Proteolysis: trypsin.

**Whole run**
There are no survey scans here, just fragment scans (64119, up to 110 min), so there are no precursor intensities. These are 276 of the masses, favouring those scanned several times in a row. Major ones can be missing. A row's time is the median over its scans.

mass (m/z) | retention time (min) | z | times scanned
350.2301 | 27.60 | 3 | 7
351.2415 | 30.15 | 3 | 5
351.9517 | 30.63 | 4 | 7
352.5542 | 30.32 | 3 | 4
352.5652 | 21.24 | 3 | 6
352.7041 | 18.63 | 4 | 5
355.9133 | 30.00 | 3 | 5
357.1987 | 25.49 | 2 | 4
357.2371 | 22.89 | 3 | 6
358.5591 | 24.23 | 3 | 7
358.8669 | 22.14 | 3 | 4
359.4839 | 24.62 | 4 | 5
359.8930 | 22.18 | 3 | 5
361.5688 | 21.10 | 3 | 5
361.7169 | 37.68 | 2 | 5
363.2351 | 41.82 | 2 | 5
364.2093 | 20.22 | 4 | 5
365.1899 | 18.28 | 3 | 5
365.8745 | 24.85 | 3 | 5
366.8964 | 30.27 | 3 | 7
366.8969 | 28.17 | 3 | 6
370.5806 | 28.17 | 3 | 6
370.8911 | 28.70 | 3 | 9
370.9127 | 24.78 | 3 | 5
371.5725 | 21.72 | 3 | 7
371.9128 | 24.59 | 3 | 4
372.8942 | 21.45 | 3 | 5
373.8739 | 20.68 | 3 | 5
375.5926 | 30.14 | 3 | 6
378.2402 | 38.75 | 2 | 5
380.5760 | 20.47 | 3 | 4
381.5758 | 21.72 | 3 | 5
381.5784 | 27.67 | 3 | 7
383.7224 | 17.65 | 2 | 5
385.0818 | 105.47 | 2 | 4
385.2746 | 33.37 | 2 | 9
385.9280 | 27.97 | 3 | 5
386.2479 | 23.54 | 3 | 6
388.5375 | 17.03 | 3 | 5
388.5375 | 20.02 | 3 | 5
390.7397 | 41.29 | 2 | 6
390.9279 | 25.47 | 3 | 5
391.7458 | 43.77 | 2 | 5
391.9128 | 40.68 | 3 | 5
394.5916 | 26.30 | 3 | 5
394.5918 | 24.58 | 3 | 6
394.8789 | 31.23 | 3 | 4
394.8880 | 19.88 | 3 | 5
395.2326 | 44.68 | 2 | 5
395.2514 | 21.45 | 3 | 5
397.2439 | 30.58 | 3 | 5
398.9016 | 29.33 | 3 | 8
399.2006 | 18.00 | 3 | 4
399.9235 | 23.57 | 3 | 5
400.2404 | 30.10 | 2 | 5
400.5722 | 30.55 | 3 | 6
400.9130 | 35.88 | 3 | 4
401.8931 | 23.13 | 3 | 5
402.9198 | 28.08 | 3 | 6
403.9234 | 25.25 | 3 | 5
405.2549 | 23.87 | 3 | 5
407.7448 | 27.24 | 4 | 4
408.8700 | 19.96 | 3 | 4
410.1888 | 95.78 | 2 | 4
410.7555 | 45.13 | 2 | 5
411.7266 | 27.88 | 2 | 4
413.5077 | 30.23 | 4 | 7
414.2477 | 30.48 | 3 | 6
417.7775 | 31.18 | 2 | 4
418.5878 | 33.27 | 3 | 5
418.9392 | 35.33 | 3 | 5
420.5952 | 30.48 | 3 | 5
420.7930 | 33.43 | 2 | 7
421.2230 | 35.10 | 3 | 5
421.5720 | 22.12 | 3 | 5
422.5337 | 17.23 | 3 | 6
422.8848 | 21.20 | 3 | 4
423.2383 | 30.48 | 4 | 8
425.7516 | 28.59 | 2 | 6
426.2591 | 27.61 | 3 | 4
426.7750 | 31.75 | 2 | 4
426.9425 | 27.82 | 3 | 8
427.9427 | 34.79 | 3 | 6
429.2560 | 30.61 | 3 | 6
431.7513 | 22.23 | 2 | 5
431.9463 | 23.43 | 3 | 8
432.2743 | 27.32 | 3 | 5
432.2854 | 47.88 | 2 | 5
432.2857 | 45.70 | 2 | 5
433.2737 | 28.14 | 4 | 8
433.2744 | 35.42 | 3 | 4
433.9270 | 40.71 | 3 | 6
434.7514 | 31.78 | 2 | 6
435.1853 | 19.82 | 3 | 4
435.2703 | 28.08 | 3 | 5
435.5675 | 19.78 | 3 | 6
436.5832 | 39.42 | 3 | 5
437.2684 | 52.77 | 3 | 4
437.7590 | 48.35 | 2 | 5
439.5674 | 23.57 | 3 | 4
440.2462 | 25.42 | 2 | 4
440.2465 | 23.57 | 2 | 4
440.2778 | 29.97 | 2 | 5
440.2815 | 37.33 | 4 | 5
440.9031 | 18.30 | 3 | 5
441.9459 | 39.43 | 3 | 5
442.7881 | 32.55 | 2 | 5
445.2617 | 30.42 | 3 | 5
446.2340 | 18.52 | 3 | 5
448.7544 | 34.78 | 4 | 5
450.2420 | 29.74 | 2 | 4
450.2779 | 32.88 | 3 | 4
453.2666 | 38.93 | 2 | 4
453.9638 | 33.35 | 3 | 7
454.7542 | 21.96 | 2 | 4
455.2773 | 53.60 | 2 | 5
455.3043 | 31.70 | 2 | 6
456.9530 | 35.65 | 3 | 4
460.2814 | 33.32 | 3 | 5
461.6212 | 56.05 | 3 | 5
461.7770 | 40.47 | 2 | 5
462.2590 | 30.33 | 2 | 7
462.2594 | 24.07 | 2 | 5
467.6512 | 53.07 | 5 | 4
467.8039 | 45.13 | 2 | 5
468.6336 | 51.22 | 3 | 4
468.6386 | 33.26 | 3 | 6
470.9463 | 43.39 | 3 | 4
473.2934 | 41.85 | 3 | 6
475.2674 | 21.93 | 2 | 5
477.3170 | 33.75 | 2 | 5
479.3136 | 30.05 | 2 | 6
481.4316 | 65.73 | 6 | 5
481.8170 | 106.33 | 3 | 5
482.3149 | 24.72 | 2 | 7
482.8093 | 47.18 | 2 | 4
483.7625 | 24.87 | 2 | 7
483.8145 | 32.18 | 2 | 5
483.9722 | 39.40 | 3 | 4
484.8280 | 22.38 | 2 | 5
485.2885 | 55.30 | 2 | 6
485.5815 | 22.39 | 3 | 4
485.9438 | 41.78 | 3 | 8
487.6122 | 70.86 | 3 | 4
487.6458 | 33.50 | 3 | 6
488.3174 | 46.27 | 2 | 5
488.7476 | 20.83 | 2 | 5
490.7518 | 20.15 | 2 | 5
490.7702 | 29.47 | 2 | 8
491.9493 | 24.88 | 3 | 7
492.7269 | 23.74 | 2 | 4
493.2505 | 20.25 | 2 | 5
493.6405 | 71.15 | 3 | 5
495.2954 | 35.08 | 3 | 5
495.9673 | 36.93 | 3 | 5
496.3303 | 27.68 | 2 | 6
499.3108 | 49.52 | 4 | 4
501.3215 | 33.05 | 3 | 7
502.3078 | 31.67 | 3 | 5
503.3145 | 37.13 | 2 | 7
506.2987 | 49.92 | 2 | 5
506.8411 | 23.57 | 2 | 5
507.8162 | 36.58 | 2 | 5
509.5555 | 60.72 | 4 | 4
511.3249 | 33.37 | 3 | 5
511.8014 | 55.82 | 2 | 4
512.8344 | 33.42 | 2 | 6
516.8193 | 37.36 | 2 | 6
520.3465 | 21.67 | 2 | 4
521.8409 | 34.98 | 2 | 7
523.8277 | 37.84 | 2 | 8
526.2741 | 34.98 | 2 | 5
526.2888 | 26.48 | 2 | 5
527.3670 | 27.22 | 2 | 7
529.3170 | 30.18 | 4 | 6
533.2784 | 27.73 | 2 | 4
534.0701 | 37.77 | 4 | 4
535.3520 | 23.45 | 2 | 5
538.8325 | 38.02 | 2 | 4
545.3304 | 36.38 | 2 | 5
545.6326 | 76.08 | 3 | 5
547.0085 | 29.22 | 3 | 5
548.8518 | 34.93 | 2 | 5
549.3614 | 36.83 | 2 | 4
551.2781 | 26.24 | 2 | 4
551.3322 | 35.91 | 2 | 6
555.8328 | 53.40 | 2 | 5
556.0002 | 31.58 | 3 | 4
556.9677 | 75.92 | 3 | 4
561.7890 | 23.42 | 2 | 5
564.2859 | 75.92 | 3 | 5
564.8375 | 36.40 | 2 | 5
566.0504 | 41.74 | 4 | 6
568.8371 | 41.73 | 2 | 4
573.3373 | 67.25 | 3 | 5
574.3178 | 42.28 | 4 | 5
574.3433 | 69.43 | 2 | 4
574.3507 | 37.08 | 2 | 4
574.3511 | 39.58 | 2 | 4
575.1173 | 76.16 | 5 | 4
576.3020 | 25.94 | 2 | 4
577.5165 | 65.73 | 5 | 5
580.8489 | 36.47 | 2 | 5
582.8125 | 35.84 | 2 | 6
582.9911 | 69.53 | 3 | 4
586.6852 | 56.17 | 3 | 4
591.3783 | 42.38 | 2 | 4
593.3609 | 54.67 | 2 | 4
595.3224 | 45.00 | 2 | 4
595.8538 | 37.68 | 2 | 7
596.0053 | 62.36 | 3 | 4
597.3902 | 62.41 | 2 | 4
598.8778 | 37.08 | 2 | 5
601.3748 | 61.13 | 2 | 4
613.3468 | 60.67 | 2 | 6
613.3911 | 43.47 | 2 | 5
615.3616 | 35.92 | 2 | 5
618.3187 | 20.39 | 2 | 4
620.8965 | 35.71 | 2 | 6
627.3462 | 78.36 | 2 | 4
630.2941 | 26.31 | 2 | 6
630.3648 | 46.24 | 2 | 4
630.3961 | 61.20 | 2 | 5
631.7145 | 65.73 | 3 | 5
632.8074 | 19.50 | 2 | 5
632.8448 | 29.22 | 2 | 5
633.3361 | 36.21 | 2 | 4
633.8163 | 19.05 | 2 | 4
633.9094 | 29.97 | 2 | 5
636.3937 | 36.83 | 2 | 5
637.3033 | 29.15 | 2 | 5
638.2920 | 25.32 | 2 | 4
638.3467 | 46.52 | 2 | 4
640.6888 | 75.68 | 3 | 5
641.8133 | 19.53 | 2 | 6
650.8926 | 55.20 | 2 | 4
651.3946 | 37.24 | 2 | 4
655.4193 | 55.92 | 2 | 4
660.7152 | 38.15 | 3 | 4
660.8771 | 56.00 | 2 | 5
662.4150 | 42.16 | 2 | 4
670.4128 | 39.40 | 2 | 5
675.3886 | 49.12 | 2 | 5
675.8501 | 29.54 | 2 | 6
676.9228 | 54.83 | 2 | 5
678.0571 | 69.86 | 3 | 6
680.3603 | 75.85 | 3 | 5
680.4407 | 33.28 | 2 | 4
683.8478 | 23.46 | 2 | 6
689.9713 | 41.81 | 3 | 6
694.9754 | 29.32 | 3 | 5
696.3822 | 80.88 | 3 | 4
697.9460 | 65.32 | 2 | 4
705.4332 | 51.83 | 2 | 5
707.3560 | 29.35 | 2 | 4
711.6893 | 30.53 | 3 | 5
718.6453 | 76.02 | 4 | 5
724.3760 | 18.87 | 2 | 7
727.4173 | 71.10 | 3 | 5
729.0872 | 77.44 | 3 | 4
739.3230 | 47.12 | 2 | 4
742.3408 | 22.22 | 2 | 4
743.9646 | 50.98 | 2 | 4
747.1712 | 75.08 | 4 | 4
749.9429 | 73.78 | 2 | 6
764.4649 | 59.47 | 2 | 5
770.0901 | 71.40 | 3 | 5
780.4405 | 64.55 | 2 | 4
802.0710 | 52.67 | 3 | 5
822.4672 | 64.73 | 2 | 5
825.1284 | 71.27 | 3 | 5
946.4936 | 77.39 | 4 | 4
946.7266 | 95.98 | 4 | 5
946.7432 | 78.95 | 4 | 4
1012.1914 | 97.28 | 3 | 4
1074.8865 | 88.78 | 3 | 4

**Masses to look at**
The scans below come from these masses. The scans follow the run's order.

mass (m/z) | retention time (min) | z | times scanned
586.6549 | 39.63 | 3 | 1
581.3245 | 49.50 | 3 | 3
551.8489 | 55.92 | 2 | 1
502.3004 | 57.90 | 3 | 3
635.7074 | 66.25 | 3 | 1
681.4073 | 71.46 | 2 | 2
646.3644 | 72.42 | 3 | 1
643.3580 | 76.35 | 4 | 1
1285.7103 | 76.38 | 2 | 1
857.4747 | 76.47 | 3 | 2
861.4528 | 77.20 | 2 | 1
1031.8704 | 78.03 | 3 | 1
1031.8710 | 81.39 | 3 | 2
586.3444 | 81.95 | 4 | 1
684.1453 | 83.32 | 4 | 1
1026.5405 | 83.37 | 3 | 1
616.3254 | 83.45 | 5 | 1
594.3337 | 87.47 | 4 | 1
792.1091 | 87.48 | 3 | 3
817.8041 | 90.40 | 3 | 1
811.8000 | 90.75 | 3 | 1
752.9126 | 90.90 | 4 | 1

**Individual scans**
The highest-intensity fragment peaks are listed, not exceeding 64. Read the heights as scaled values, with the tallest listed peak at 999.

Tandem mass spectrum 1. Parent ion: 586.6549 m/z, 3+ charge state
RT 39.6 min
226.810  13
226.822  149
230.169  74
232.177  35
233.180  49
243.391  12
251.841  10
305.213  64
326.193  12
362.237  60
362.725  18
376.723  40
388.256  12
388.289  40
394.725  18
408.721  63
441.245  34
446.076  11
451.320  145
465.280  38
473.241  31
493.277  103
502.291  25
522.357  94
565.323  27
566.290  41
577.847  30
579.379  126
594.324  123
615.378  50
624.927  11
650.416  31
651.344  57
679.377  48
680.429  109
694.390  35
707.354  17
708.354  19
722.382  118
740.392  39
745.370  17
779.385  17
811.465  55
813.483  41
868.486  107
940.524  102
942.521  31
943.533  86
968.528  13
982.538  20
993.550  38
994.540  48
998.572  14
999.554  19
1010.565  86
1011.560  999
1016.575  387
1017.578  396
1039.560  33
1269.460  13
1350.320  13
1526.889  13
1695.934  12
Annotation:
y1 451.320
y2 522.357
y3 650.416
y4 813.483
y5 942.521
b2 566.290
b3 679.377
b4++ 408.721
b5++ 473.241
b2-CH4SO 502.291
b3-CH4SO 615.378
precursor-CH4SO+++ 565.323
cleaved tag 305.213
Potential peptides:
* (+304.21)-M(+15.99)NIHEYQAK(+304.21)	45%
* (+304.21)-M(+15.99)NLHEYQAK(+304.21)	45%
These differ only by I and L, which have the same mass.

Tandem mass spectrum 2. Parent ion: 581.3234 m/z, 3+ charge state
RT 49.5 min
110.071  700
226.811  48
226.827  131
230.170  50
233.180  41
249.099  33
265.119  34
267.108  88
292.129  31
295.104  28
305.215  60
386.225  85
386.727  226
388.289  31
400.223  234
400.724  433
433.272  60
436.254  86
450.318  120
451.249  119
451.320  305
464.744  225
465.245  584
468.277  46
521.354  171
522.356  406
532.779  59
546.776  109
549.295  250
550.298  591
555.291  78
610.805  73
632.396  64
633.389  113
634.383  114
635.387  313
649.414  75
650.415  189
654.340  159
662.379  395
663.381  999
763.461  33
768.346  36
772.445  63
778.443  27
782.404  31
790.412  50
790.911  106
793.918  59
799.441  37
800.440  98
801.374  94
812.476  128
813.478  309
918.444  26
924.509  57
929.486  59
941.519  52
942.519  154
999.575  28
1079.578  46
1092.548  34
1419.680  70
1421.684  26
Annotation:
y1 451.320
y2 522.356
y3 650.415
y4 813.478
y5 942.519
y6 1079.578
b1 436.254
b2 550.298
b3 663.381
b4 800.440
b4++ 400.724
b5 929.486
b5++ 465.245
b6 1092.548
b6++ 546.776
b7++ 610.805
y3-NH3 633.389
y5-H2O 924.509
a3 635.387
a4 772.445
internal HE-H2O 249.099
internal HE 267.108
internal YQ 292.129
imm H 110.071
cleaved tag 305.215
Potential peptides:
* (+304.21)-MNIHEYQAK(+304.21)	50%
* (+304.21)-MNLHEYQAK(+304.21)	50%
These differ only by I and L, which have the same mass.

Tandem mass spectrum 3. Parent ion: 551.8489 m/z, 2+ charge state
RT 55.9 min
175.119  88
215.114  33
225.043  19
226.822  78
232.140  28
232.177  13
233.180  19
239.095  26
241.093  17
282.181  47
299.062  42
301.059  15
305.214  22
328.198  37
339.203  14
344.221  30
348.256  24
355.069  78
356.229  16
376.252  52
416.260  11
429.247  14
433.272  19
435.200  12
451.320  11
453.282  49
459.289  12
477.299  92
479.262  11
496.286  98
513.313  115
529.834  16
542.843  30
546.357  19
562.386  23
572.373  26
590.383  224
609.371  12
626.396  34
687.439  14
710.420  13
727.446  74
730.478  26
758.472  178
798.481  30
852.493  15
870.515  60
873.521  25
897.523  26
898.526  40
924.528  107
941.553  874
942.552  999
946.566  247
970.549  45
Annotation:
y1 175.119
y2 232.140
y4 416.260
y5 513.313
y6 626.396
y7 727.446
b1 376.252
b2 477.299
b3 590.383
b4 687.439
b5 758.472
y2-NH3 215.114
y3-NH3 328.198
y5-NH3 496.286
y6-NH3 609.371
y7-NH3 710.420
b2-H2O 459.289
b3-H2O 572.373
a1 348.256
a3 562.386
a5 730.478
precursor-H2O++ 542.843
internal LPA 282.181
internal PAIG 339.203
cleaved tag 305.214
Potential peptides:
* (+304.21)-ATLPAIGR	99%

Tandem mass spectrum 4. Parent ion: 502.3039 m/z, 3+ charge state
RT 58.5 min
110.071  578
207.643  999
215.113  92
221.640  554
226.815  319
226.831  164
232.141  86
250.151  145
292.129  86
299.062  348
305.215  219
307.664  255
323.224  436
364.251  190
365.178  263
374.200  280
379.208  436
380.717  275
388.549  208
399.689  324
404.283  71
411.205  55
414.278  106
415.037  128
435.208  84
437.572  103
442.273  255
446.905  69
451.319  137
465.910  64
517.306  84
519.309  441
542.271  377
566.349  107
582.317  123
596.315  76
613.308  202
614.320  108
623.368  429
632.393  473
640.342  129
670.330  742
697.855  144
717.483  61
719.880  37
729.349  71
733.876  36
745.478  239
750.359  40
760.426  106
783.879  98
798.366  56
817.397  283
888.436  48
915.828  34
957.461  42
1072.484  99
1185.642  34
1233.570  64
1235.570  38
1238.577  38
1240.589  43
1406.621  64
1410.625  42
Annotation:
y1 451.319
y2 566.349
y3 623.368
y4 760.426
y4++ 380.717
b1 404.283
b2 519.309
b3 632.393
b4 745.478
a4 717.483
imm H 110.071
cleaved tag 305.215
Potential peptides:
* (+304.21)-VDLLHGDK(+304.21)	99%

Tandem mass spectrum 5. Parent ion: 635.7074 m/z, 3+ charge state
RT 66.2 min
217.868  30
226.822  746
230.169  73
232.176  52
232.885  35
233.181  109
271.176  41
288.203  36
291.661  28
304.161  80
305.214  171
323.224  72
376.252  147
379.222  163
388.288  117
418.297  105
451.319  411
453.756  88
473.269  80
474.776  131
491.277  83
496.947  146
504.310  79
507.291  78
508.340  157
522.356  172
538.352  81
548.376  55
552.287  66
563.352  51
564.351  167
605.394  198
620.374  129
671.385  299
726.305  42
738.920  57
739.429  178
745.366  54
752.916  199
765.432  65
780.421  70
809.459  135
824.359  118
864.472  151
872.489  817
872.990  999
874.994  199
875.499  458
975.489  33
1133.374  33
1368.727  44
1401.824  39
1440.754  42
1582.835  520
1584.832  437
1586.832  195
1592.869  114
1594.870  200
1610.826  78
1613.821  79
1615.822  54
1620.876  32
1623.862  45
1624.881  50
Annotation:
y2 288.203
y4 564.351
y6++ 563.352
y9++ 765.432
b1 376.252
b2 504.310
b4 780.421
b6++ 671.385
b7++ 752.916
b8++ 809.459
y2-NH3 271.176
cleaved tag 305.214
Potential peptides:
* (+304.21)-AQFEK(+304.21)EYLLR	90%

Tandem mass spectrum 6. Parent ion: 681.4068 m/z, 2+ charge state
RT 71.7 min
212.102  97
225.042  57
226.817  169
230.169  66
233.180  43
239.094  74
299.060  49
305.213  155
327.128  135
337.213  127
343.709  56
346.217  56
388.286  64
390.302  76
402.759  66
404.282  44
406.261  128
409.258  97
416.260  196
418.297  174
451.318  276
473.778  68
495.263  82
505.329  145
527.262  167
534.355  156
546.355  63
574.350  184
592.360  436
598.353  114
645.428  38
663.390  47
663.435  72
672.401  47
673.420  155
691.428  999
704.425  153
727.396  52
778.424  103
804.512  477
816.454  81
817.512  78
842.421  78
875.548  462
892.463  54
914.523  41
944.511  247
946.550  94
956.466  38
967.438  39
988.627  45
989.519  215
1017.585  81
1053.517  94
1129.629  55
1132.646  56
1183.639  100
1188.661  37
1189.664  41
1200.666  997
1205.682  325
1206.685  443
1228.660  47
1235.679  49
Annotation:
y4 416.260
y8 816.454
y9 944.511
b1 418.297
b2 546.355
b4 704.425
b5 817.512
b6 946.550
b7 1017.585
a1 390.302
precursor-H2O++ 672.401
cleaved tag 305.213
Potential peptides:
* (+304.21)-IQSAIQ(+0.98)AVAR	85%
* anything else	15%

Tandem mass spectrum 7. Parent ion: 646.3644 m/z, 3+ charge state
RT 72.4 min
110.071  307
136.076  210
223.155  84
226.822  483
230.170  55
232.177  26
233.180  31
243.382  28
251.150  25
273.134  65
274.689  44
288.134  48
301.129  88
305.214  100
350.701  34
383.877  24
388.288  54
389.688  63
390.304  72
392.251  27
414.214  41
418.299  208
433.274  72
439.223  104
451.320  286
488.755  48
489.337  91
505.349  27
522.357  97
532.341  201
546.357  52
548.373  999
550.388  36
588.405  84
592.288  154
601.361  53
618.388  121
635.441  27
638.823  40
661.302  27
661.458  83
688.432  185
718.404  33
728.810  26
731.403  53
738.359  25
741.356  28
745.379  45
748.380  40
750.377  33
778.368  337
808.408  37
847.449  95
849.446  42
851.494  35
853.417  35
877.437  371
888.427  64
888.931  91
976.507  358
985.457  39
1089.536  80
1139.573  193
Annotation:
y1 451.320
y2 548.373
y2++ 274.689
y3 661.458
b3 592.288
b4 778.368
b5 877.437
b6 976.507
b7 1139.573
b8++ 638.823
a1 392.251
a4 750.377
a5 849.446
internal HI-CO 223.155
internal HI 251.150
internal YH-CO 273.134
internal YH 301.129
internal YHI 414.214
imm H 110.071
imm Y 136.076
cleaved tag 305.214
Potential peptides:
* (+304.21)-DGDWVVYHIPK(+304.21)	99%

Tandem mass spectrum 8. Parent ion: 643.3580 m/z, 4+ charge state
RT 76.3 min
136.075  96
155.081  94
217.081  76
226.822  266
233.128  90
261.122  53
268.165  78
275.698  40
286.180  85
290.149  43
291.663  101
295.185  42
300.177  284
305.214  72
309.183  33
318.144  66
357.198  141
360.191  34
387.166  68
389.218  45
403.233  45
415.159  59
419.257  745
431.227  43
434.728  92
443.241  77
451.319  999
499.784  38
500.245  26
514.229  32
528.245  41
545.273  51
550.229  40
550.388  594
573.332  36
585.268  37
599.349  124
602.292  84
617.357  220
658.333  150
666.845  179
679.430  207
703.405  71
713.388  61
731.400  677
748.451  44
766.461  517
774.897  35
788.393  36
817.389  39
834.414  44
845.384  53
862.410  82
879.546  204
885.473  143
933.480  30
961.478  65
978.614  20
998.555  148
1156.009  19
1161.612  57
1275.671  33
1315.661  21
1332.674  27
Annotation:
y1 451.319
y2 550.388
y2++ 275.698
y3 679.430
y4 766.461
y5 879.546
y6 978.614
b1 419.257
b3 617.357
b4 731.400
b6 885.473
b7 998.555
b8 1161.612
b9 1275.671
b10 1332.674
y4-H2O 748.451
b3-H2O 599.349
b4-H2O 713.388
b10-NH3 1315.661
a4 703.405
internal PG 155.081
internal SE 217.081
internal PY-CO 233.128
internal PY 261.122
internal PGL 268.165
internal GPY 318.144
internal PYV 360.191
internal PGLY 431.227
internal PGLYN 545.273
internal PGLYNG 602.292
imm Y 136.075
cleaved tag 305.214
Potential peptides:
* (+304.21)-NPTNPGLYNGPYVISEVK(+304.21)	98%

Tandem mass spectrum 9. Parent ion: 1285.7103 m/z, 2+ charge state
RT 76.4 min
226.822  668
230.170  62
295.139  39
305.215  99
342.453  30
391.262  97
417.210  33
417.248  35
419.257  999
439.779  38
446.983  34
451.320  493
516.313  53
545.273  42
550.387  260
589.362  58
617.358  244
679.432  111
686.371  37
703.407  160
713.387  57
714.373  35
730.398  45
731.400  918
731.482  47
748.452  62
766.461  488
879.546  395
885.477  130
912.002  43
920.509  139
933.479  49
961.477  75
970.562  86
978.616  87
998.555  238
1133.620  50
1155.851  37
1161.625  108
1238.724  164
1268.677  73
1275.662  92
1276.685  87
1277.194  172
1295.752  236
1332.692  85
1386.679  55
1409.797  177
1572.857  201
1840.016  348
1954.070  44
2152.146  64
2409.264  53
The same neutral mass as scan 8, in a different charge state and at about the same time. Recurring here: that scan's b9, b10, y1, y2, y3, y4, y5 and y6.
Annotation:
y1 451.320
y2 550.387
y3 679.432
y4 766.461
y5 879.546
y6 978.616
y8 1238.724
y9 1295.752
y10 1409.797
y11 1572.857
y14 1840.016
y14++ 920.509
y15 1954.070
y17 2152.146
b1 419.257
b2 516.313
b3 617.358
b4 731.400
b6 885.477
b7 998.555
b8 1161.625
b9 1275.662
b10 1332.692
y4-H2O 748.452
y14-NH3++ 912.002
b4-H2O 713.387
b4-NH3 714.373
a1 391.262
a3 589.362
a4 703.407
a7 970.562
a8 1133.620
precursor-NH3++ 1277.194
internal GPYV 417.210
internal PGLYN 545.273
cleaved tag 305.215
Potential peptides:
* (+304.21)-NPTNPGLYNGPYVISEVK(+304.21)	99%

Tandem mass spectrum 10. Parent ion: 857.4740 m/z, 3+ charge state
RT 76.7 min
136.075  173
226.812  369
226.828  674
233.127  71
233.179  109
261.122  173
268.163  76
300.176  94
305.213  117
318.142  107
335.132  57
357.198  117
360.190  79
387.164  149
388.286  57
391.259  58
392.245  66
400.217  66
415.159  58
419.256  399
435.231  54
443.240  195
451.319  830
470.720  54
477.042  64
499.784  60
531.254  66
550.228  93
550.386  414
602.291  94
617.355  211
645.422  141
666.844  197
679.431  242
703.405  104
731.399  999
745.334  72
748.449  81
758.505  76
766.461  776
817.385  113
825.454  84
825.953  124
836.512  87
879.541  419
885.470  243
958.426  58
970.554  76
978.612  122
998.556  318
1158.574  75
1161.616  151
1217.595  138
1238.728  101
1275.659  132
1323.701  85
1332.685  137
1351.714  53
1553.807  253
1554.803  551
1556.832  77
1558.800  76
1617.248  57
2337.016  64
The same neutral mass as scan 8, in a different charge state and at about the same time. The peaks in common include that scan's b9, b10, y1, y2, y3, y4, y5 and y6.
Annotation:
y1 451.319
y2 550.386
y3 679.431
y4 766.461
y5 879.541
y6 978.612
y8 1238.728
b1 419.256
b3 617.355
b4 731.399
b6 885.470
b7 998.556
b8 1161.616
b9 1275.659
b10 1332.685
y4-H2O 748.449
a1 391.259
a4 703.405
internal PY-CO 233.127
internal PY 261.122
internal PGL 268.163
internal GPY 318.142
internal YNG 335.132
internal PYV 360.190
internal PGLYNG 602.291
imm Y 136.075
cleaved tag 305.213
Potential peptides:
* (+304.21)-NPTNPGLYNGPYVISEVK(+304.21)	90%
* (+304.21)-NPTNPGLYNGPYVITDVK(+304.21)	5%
More than one sequence is compatible with the scan.

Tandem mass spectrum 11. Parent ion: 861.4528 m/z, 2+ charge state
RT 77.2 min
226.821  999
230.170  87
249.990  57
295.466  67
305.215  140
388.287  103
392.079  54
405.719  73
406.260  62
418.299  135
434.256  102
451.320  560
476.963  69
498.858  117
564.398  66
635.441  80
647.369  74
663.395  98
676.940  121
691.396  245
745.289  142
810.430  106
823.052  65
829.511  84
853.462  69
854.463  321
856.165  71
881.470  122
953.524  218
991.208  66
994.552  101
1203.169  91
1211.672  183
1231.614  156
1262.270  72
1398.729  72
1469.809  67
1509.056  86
Annotation: no assignments
Potential peptides: unidentified

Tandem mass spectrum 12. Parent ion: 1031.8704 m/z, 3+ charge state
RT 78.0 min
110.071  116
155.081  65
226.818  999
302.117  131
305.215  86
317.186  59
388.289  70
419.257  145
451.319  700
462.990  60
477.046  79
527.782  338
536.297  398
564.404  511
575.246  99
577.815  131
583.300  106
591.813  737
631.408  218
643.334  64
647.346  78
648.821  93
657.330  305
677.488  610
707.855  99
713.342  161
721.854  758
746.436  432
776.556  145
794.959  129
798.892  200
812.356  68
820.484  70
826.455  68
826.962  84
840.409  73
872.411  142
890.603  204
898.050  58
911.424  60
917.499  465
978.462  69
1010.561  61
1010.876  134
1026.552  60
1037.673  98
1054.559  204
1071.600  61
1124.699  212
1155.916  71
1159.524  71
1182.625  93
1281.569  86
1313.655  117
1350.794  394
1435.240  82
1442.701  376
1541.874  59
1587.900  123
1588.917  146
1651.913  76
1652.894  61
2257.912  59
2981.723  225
Annotation:
y1 451.319
y2 564.404
y3 677.488
y4 776.556
y5 890.603
y6 1037.673
y7 1124.699
y9 1350.794
y12 1651.913
y12++ 826.455
b1 419.257
b3 631.408
b4 746.436
b6 917.499
b7 1054.559
b7++ 527.782
b8 1182.625
b8++ 591.813
b9 1313.655
b9++ 657.330
b10 1442.701
b10++ 721.854
b12++ 798.892
b13++ 872.411
b18++ 1159.524
y12-CH4SO 1587.900
b8-NH3++ 583.300
b9-NH3++ 648.821
b10-NH3++ 713.342
internal PG 155.081
internal PGM(+15.99) 302.117
internal PESFN 575.246
imm H 110.071
cleaved tag 305.215
y12++ isotope 826.962
y12-CH4SO isotope 1588.917
Potential peptides:
* (+304.21)-NIVDGNHQMEPGM(+15.99)PESFNVLLK(+304.21)	99%

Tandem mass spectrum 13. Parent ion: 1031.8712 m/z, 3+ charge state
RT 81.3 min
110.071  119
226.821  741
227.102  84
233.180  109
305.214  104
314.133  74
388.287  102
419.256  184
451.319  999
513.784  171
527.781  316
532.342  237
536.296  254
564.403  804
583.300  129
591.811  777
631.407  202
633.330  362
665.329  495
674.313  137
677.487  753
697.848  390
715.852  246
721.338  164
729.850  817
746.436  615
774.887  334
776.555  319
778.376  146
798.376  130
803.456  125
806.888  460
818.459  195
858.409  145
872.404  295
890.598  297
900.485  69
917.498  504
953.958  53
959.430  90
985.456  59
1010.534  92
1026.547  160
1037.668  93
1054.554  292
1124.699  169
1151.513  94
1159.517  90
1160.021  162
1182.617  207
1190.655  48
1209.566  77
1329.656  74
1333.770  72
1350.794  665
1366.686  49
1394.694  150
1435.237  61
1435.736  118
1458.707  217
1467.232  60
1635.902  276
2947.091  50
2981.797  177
The same precursor as scan 12, but 3 min later. A modification may sit on another residue here, which would move the fragments between the two sites. The peaks in common include that scan's y1, y2, y3, y4, y5, y6, y7 and y9.
Annotation:
y1 451.319
y2 564.403
y3 677.487
y4 776.555
y5 890.598
y6 1037.668
y7 1124.699
y9 1350.794
y12 1635.902
y12++ 818.459
b1 419.256
b2 532.342
b3 631.407
b4 746.436
b5 803.456
b6 917.498
b7 1054.554
b7++ 527.781
b8 1182.617
b8++ 591.811
b9 1329.656
b9++ 665.329
b10 1458.707
b10++ 729.850
b11++ 778.376
b12++ 806.888
b13++ 872.404
b15++ 985.456
b18++ 1159.517
y9-NH3 1333.770
b8-NH3++ 583.300
b10-CH4SO 1394.694
b10-NH3++ 721.338
b12-NH3++ 798.376
precursor-CH4SO+++ 1010.534
internal EP 227.102
internal PES 314.133
internal PESFNV 674.313
imm H 110.071
cleaved tag 305.214
b18++ isotope 1160.021
Potential peptides:
* (+304.21)-NIVDGNHQM(+15.99)EPGMPESFNVLLK(+304.21)	99%

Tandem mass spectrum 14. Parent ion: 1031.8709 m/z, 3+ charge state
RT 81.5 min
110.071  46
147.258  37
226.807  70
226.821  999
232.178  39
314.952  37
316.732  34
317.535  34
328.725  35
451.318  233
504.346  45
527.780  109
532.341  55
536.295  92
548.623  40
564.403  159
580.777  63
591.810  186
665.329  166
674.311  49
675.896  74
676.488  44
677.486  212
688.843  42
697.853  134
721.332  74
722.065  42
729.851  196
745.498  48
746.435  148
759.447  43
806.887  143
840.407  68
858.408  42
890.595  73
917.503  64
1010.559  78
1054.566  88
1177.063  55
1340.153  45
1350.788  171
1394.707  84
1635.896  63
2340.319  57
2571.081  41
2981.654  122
Same precursor as scan 13 and at about the same time. Shared peaks include that scan's b10++, b12++, y1, y2, y3, y5, y9 and y12.
Annotation:
y1 451.318
y2 564.403
y3 677.486
y5 890.595
y9 1350.788
y9++ 675.896
y12 1635.896
b2 532.341
b4 746.435
b6 917.503
b7 1054.566
b7++ 527.780
b8++ 591.810
b9++ 665.329
b10++ 729.851
b12++ 806.887
b10-NH3++ 721.332
a2 504.346
internal PESFNV 674.311
imm H 110.071
Potential peptides:
* (+304.21)-NIVDGNHQM(+15.99)EPGMPESFNVLLK(+304.21)	99%

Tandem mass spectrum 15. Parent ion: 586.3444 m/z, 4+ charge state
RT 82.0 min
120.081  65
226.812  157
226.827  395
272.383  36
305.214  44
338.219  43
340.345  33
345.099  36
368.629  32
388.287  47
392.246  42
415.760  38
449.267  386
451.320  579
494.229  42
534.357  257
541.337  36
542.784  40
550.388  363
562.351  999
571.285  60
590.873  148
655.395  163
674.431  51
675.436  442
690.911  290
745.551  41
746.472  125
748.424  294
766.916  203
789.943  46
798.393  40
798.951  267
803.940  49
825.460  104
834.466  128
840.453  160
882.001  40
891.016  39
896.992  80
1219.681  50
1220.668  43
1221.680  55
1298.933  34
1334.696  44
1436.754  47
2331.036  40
Annotation:
y1 451.320
y2 550.388
y6++ 541.337
y7++ 590.873
y8++ 655.395
y9++ 690.911
y10++ 748.424
y11++ 798.951
y12++ 834.466
y13++ 891.016
b1 392.246
b2 449.267
b3 562.351
b4 675.436
b5 746.472
b12++ 766.916
b13++ 840.453
b14++ 896.992
y11-H2O++ 789.943
y12-H2O++ 825.460
y13-H2O++ 882.001
a3 534.357
imm F 120.081
cleaved tag 305.214
Potential peptides:
* (+304.21)-SGILATDAEVRDFIVK(+304.21)	99%

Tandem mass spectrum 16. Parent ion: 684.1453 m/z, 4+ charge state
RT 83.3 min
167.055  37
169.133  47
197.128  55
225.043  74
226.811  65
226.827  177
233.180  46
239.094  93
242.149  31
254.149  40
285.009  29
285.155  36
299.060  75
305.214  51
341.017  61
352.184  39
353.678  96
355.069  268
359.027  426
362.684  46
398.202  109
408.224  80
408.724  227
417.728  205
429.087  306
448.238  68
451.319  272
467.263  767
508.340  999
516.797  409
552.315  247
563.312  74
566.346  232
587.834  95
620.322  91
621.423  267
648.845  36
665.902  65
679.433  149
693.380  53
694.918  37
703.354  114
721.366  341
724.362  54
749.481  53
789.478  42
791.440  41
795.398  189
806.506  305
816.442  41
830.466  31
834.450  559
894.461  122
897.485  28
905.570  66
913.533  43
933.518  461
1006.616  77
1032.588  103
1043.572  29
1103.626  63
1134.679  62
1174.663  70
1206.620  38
Annotation:
y1 451.319
y2 508.340
y3 621.423
y4 749.481
y5 806.506
y6 905.570
y7 1006.616
y9 1134.679
y11++ 665.902
b3 620.322
b4 721.366
b5 834.450
b6 933.518
b7 1032.588
b8 1103.626
b9 1174.663
y5-NH3 789.478
b4-H2O 703.354
b5-H2O 816.442
internal PV-CO 169.133
internal PV 197.128
internal QI 242.149
internal GPV 254.149
internal VGQ 285.155
cleaved tag 305.214
Potential peptides:
* (+304.21)-EGETLVVAAATGPVGATVGQIGK(+304.21)	99%
Looks chimeric with: (+304.21)-GM(+15.99)ASGAVIESFLDK(+304.21), charge 3, m/z 683.71; its peaks: y2 566.346, y3 679.433, b5 724.362, b6 795.398, b7 894.461, y5 913.533

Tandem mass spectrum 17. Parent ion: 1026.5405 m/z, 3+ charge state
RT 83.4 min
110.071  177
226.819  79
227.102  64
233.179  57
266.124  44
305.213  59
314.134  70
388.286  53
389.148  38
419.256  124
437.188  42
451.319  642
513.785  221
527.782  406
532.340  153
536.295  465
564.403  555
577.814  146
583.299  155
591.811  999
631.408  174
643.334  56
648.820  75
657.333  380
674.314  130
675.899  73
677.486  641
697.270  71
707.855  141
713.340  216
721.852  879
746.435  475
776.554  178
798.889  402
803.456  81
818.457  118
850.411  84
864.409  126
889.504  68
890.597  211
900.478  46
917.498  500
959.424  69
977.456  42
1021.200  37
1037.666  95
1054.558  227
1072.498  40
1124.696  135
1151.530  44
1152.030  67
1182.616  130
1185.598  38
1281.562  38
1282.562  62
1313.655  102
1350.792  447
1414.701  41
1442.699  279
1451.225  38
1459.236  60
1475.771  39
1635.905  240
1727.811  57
Against scan 12, the neutral mass is about 15.99 Da lighter. Recurring here: scan 12's y1, y2, y3, y4, y5, y6, y7 and y9. Moved by the same mass, divided by the ion's charge: that scan's b13++ to 864.409, b18++ to 1151.530, y12 to 1635.905, y12++ to 818.457.
Annotation:
y1 451.319
y2 564.403
y3 677.486
y4 776.554
y5 890.597
y6 1037.666
y7 1124.696
y9 1350.792
y9++ 675.899
y12 1635.905
y12++ 818.457
b1 419.256
b2 532.340
b3 631.408
b4 746.435
b5 803.456
b6 917.498
b7 1054.558
b7++ 527.782
b8 1182.616
b8++ 591.811
b9 1313.655
b9++ 657.333
b10 1442.699
b10++ 721.852
b12++ 798.889
b13 1727.811
b13++ 864.409
b15++ 977.456
b18++ 1151.530
b6-NH3 900.478
b8-NH3++ 583.299
b9-NH3++ 648.820
b10-NH3++ 713.340
a6 889.504
a10 1414.701
internal EP 227.102
internal HQ 266.124
internal PES 314.134
internal QME 389.148
internal GNHQ 437.188
internal PESFNV 674.314
imm H 110.071
cleaved tag 305.213
b18++ isotope 1152.030
Potential peptides:
* (+304.21)-NIVDGNHQMEPGMPESFNVLLK(+304.21)	99%

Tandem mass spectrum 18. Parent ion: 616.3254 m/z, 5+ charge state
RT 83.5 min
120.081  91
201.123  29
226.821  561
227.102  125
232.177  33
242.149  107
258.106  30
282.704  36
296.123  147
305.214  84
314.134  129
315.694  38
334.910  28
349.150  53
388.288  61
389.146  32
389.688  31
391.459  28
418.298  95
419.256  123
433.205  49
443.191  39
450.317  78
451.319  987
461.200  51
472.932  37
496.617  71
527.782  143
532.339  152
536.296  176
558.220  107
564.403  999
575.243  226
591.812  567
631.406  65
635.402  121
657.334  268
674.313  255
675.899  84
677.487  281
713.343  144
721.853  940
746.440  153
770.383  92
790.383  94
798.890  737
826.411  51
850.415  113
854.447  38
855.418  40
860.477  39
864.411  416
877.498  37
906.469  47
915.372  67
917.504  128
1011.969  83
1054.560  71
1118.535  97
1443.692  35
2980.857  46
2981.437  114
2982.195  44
Same neutral mass as scan 17, in a different charge state and at about the same time. Recurring here: that scan's b9++, b10++, b12++, b13++, y1, y2, y3 and y9++.
Annotation:
y1 451.319
y2 564.403
y2++ 282.704
y3 677.487
y9++ 675.899
b1 419.256
b2 532.339
b3 631.406
b4 746.440
b6 917.504
b7 1054.560
b7++ 527.782
b8++ 591.812
b9++ 657.334
b10++ 721.853
b11++ 770.383
b12++ 798.890
b13++ 864.411
b10-NH3++ 713.343
b12-NH3++ 790.383
b16-H2O++ 1011.969
internal EP 227.102
internal PES-H2O 296.123
internal PES 314.134
internal SFN 349.150
internal QME 389.146
internal PESF 461.200
internal PESFN 575.243
internal PESFNV 674.313
imm F 120.081
cleaved tag 305.214
Potential peptides:
* (+304.21)-NIVDGNHQMEPGMPESFNVLLK(+304.21)	98%

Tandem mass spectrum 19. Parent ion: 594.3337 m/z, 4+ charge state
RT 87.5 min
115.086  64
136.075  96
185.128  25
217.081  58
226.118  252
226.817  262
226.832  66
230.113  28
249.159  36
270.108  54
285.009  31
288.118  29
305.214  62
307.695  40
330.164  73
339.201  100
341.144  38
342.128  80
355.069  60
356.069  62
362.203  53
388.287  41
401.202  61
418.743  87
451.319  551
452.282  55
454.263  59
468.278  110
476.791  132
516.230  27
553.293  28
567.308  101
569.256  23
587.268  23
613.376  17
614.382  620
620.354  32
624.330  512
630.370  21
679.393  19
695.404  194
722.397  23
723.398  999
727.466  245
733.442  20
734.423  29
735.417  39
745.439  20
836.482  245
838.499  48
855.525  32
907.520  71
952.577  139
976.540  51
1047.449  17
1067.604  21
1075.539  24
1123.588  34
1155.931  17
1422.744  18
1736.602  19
Annotation:
y1 451.319
y2 614.382
y2++ 307.695
y3 727.466
y4 855.525
y5 952.577
y5++ 476.791
y6 1067.604
b1 452.282
b2 567.308
b3 624.330
b4 723.398
b5 836.482
b6 907.520
b8 1123.588
b11 1422.744
y4-NH3 838.499
y5-NH3++ 468.278
b7-H2O 976.540
a4 695.404
internal LA 185.128
internal SE 217.081
internal PQ 226.118
internal ASE-H2O 270.108
internal ASE 288.118
internal SEL 330.164
internal PQL 339.201
internal DPQ 341.144
internal LASE 401.202
imm Y 136.075
cleaved tag 305.214
Potential peptides:
* (+304.21)-FDGVLASELADPQLYK(+304.21)	99%

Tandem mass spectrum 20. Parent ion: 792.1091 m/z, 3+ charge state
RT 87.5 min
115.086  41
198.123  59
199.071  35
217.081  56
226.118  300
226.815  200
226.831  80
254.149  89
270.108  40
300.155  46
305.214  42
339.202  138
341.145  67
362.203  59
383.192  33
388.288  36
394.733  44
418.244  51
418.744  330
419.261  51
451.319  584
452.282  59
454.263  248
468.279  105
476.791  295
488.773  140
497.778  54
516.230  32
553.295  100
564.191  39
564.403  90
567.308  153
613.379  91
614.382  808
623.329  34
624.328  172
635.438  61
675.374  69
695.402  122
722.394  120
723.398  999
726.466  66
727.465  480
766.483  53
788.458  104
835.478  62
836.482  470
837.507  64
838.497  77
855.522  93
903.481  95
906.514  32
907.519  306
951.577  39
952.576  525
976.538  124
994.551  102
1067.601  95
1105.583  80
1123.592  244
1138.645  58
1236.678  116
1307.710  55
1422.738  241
The same neutral mass as scan 19, at another charge and at about the same time. The peaks in common include that scan's b11, y1, y2, y3, y4, y5, y5++ and y6.
Annotation:
y1 451.319
y2 614.382
y3 727.465
y4 855.522
y5 952.576
y5++ 476.791
y6 1067.601
y7 1138.645
b1 452.282
b2 567.308
b3 624.328
b4 723.398
b5 836.482
b6 907.519
b7 994.551
b8 1123.592
b9 1236.678
b10 1307.710
b11 1422.738
y4-NH3 838.497
y5-NH3++ 468.279
b7-H2O 976.538
b8-H2O 1105.583
a4 695.402
internal PQ-CO 198.123
internal SE-H2O 199.071
internal SE 217.081
internal PQ 226.118
internal LAD 300.155
internal PQL 339.202
internal DPQ 341.145
cleaved tag 305.214
Potential peptides:
* (+304.21)-FDGVLASELADPQLYK(+304.21)	99%
Looks chimeric with: (+304.21)-QQNIDFDADALAMALK(+304.21), charge 3, m/z 791.43; its peaks: y2 564.403, y3 635.438, b3 675.374, y4 766.483, b4 788.458, b5 903.481

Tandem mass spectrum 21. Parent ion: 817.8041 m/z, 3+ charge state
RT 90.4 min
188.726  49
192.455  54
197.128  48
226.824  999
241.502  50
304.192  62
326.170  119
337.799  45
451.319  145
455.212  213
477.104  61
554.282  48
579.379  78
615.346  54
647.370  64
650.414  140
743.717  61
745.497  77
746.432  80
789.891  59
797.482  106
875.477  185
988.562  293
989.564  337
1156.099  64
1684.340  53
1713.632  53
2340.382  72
Annotation:
y1 451.319
y2 579.379
y3 650.414
y4 797.482
b4 647.370
b5 746.432
b6 875.477
b7 988.562
internal PVE 326.170
internal PVEE 455.212
internal PVEEV 554.282
b7 isotope 989.564
Potential peptides:
* (+304.21)-GDLGVEIPVEEVIFAQK(+304.21)	99%

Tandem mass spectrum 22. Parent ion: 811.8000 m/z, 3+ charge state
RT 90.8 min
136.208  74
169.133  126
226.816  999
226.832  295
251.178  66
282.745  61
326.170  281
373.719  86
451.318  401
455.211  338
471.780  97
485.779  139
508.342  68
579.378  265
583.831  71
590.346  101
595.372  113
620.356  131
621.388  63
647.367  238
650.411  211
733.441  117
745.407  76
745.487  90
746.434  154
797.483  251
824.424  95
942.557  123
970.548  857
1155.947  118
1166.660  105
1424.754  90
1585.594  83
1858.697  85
Relative to scan 21, this peptide measures about 18.01 Da lighter. The peaks in common include scan 21's b4, b5, y1, y2, y3 and y4. Shifted by that mass: scan 21's b7 to 970.548.
Annotation:
y1 451.318
y2 579.378
y3 650.411
y4 797.483
b3 590.346
b4 647.367
b5 746.434
b7 970.548
b9 1166.660
b11 1424.754
a7 942.557
internal PVE 326.170
internal PVEE 455.211
Potential peptides:
* (+304.21)-GDLGVE(-18.01)IPVEEVIFAQK(+304.21)	90%

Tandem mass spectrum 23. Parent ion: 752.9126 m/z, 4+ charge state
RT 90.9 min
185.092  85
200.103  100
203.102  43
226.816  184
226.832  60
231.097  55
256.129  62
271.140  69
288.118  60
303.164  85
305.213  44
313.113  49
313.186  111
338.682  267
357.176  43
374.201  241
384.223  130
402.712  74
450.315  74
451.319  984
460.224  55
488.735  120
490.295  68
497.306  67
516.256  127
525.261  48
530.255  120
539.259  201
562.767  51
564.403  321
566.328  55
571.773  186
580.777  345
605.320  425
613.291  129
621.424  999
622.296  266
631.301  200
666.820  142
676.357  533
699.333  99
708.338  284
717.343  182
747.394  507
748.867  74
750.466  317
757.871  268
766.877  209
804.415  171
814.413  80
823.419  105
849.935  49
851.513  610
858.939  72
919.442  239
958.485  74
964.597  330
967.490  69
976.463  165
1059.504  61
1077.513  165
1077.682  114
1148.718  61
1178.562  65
Annotation:
y1 451.319
y2 564.403
y3 621.424
y4 750.466
y5 851.513
y6 964.597
y7 1077.682
b2 490.295
b3 605.320
b4 676.357
b5 747.394
b6 804.415
b7 919.442
b8 976.463
b9 1077.513
b10 1178.562
b9-H2O 1059.504
internal TT(-18.01) 185.092
internal AQ 200.103
internal TT 203.102
internal TE 231.097
internal TT(-18.01)A 256.129
internal TEG 288.118
internal LAQ 313.186
internal TTT(-18.01)A 357.176
cleaved tag 305.213
Potential peptides:
* (+304.21)-ANDAAGDGTTT(-18.01)ATVLAQSIITEGLK(+304.21)	45%
* (+304.21)-ANDAAGDGTT(-18.01)TATVLAQSIITEGLK(+304.21)	35%
* anything else	20%
The peaks do not settle the modification site.

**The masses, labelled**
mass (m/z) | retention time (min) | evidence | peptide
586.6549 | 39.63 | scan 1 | (+304.21)-M(+15.99)NIHEYQAK(+304.21) (I or L uncertain)
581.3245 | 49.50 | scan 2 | (+304.21)-MNIHEYQAK(+304.21) (I or L uncertain)
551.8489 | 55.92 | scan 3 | (+304.21)-ATLPAIGR
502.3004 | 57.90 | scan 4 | (+304.21)-VDLLHGDK(+304.21)
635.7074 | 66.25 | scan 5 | (+304.21)-AQFEK(+304.21)EYLLR
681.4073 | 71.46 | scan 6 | (+304.21)-IQSAIQ(+0.98)AVAR
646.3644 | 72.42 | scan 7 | (+304.21)-DGDWVVYHIPK(+304.21)
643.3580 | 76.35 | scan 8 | (+304.21)-NPTNPGLYNGPYVISEVK(+304.21)
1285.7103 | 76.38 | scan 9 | (+304.21)-NPTNPGLYNGPYVISEVK(+304.21)
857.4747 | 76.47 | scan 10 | (+304.21)-NPTNPGLYNGPYVISEVK(+304.21)
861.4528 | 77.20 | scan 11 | unassigned
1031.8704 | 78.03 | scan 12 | (+304.21)-NIVDGNHQMEPGM(+15.99)PESFNVLLK(+304.21)
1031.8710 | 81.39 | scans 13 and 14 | (+304.21)-NIVDGNHQM(+15.99)EPGMPESFNVLLK(+304.21)
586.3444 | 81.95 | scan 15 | (+304.21)-SGILATDAEVRDFIVK(+304.21)
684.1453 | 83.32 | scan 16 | (+304.21)-EGETLVVAAATGPVGATVGQIGK(+304.21)
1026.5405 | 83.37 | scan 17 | (+304.21)-NIVDGNHQMEPGMPESFNVLLK(+304.21)
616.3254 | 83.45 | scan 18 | (+304.21)-NIVDGNHQMEPGMPESFNVLLK(+304.21)
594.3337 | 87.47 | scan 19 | (+304.21)-FDGVLASELADPQLYK(+304.21)
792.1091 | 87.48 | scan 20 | (+304.21)-FDGVLASELADPQLYK(+304.21)
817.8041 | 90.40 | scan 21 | (+304.21)-GDLGVEIPVEEVIFAQK(+304.21)
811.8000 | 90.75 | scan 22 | (+304.21)-GDLGVE(-18.01)IPVEEVIFAQK(+304.21)
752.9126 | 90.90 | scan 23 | (+304.21)-ANDAAGDGTTT(-18.01)ATVLAQSIITEGLK(+304.21) (site uncertain)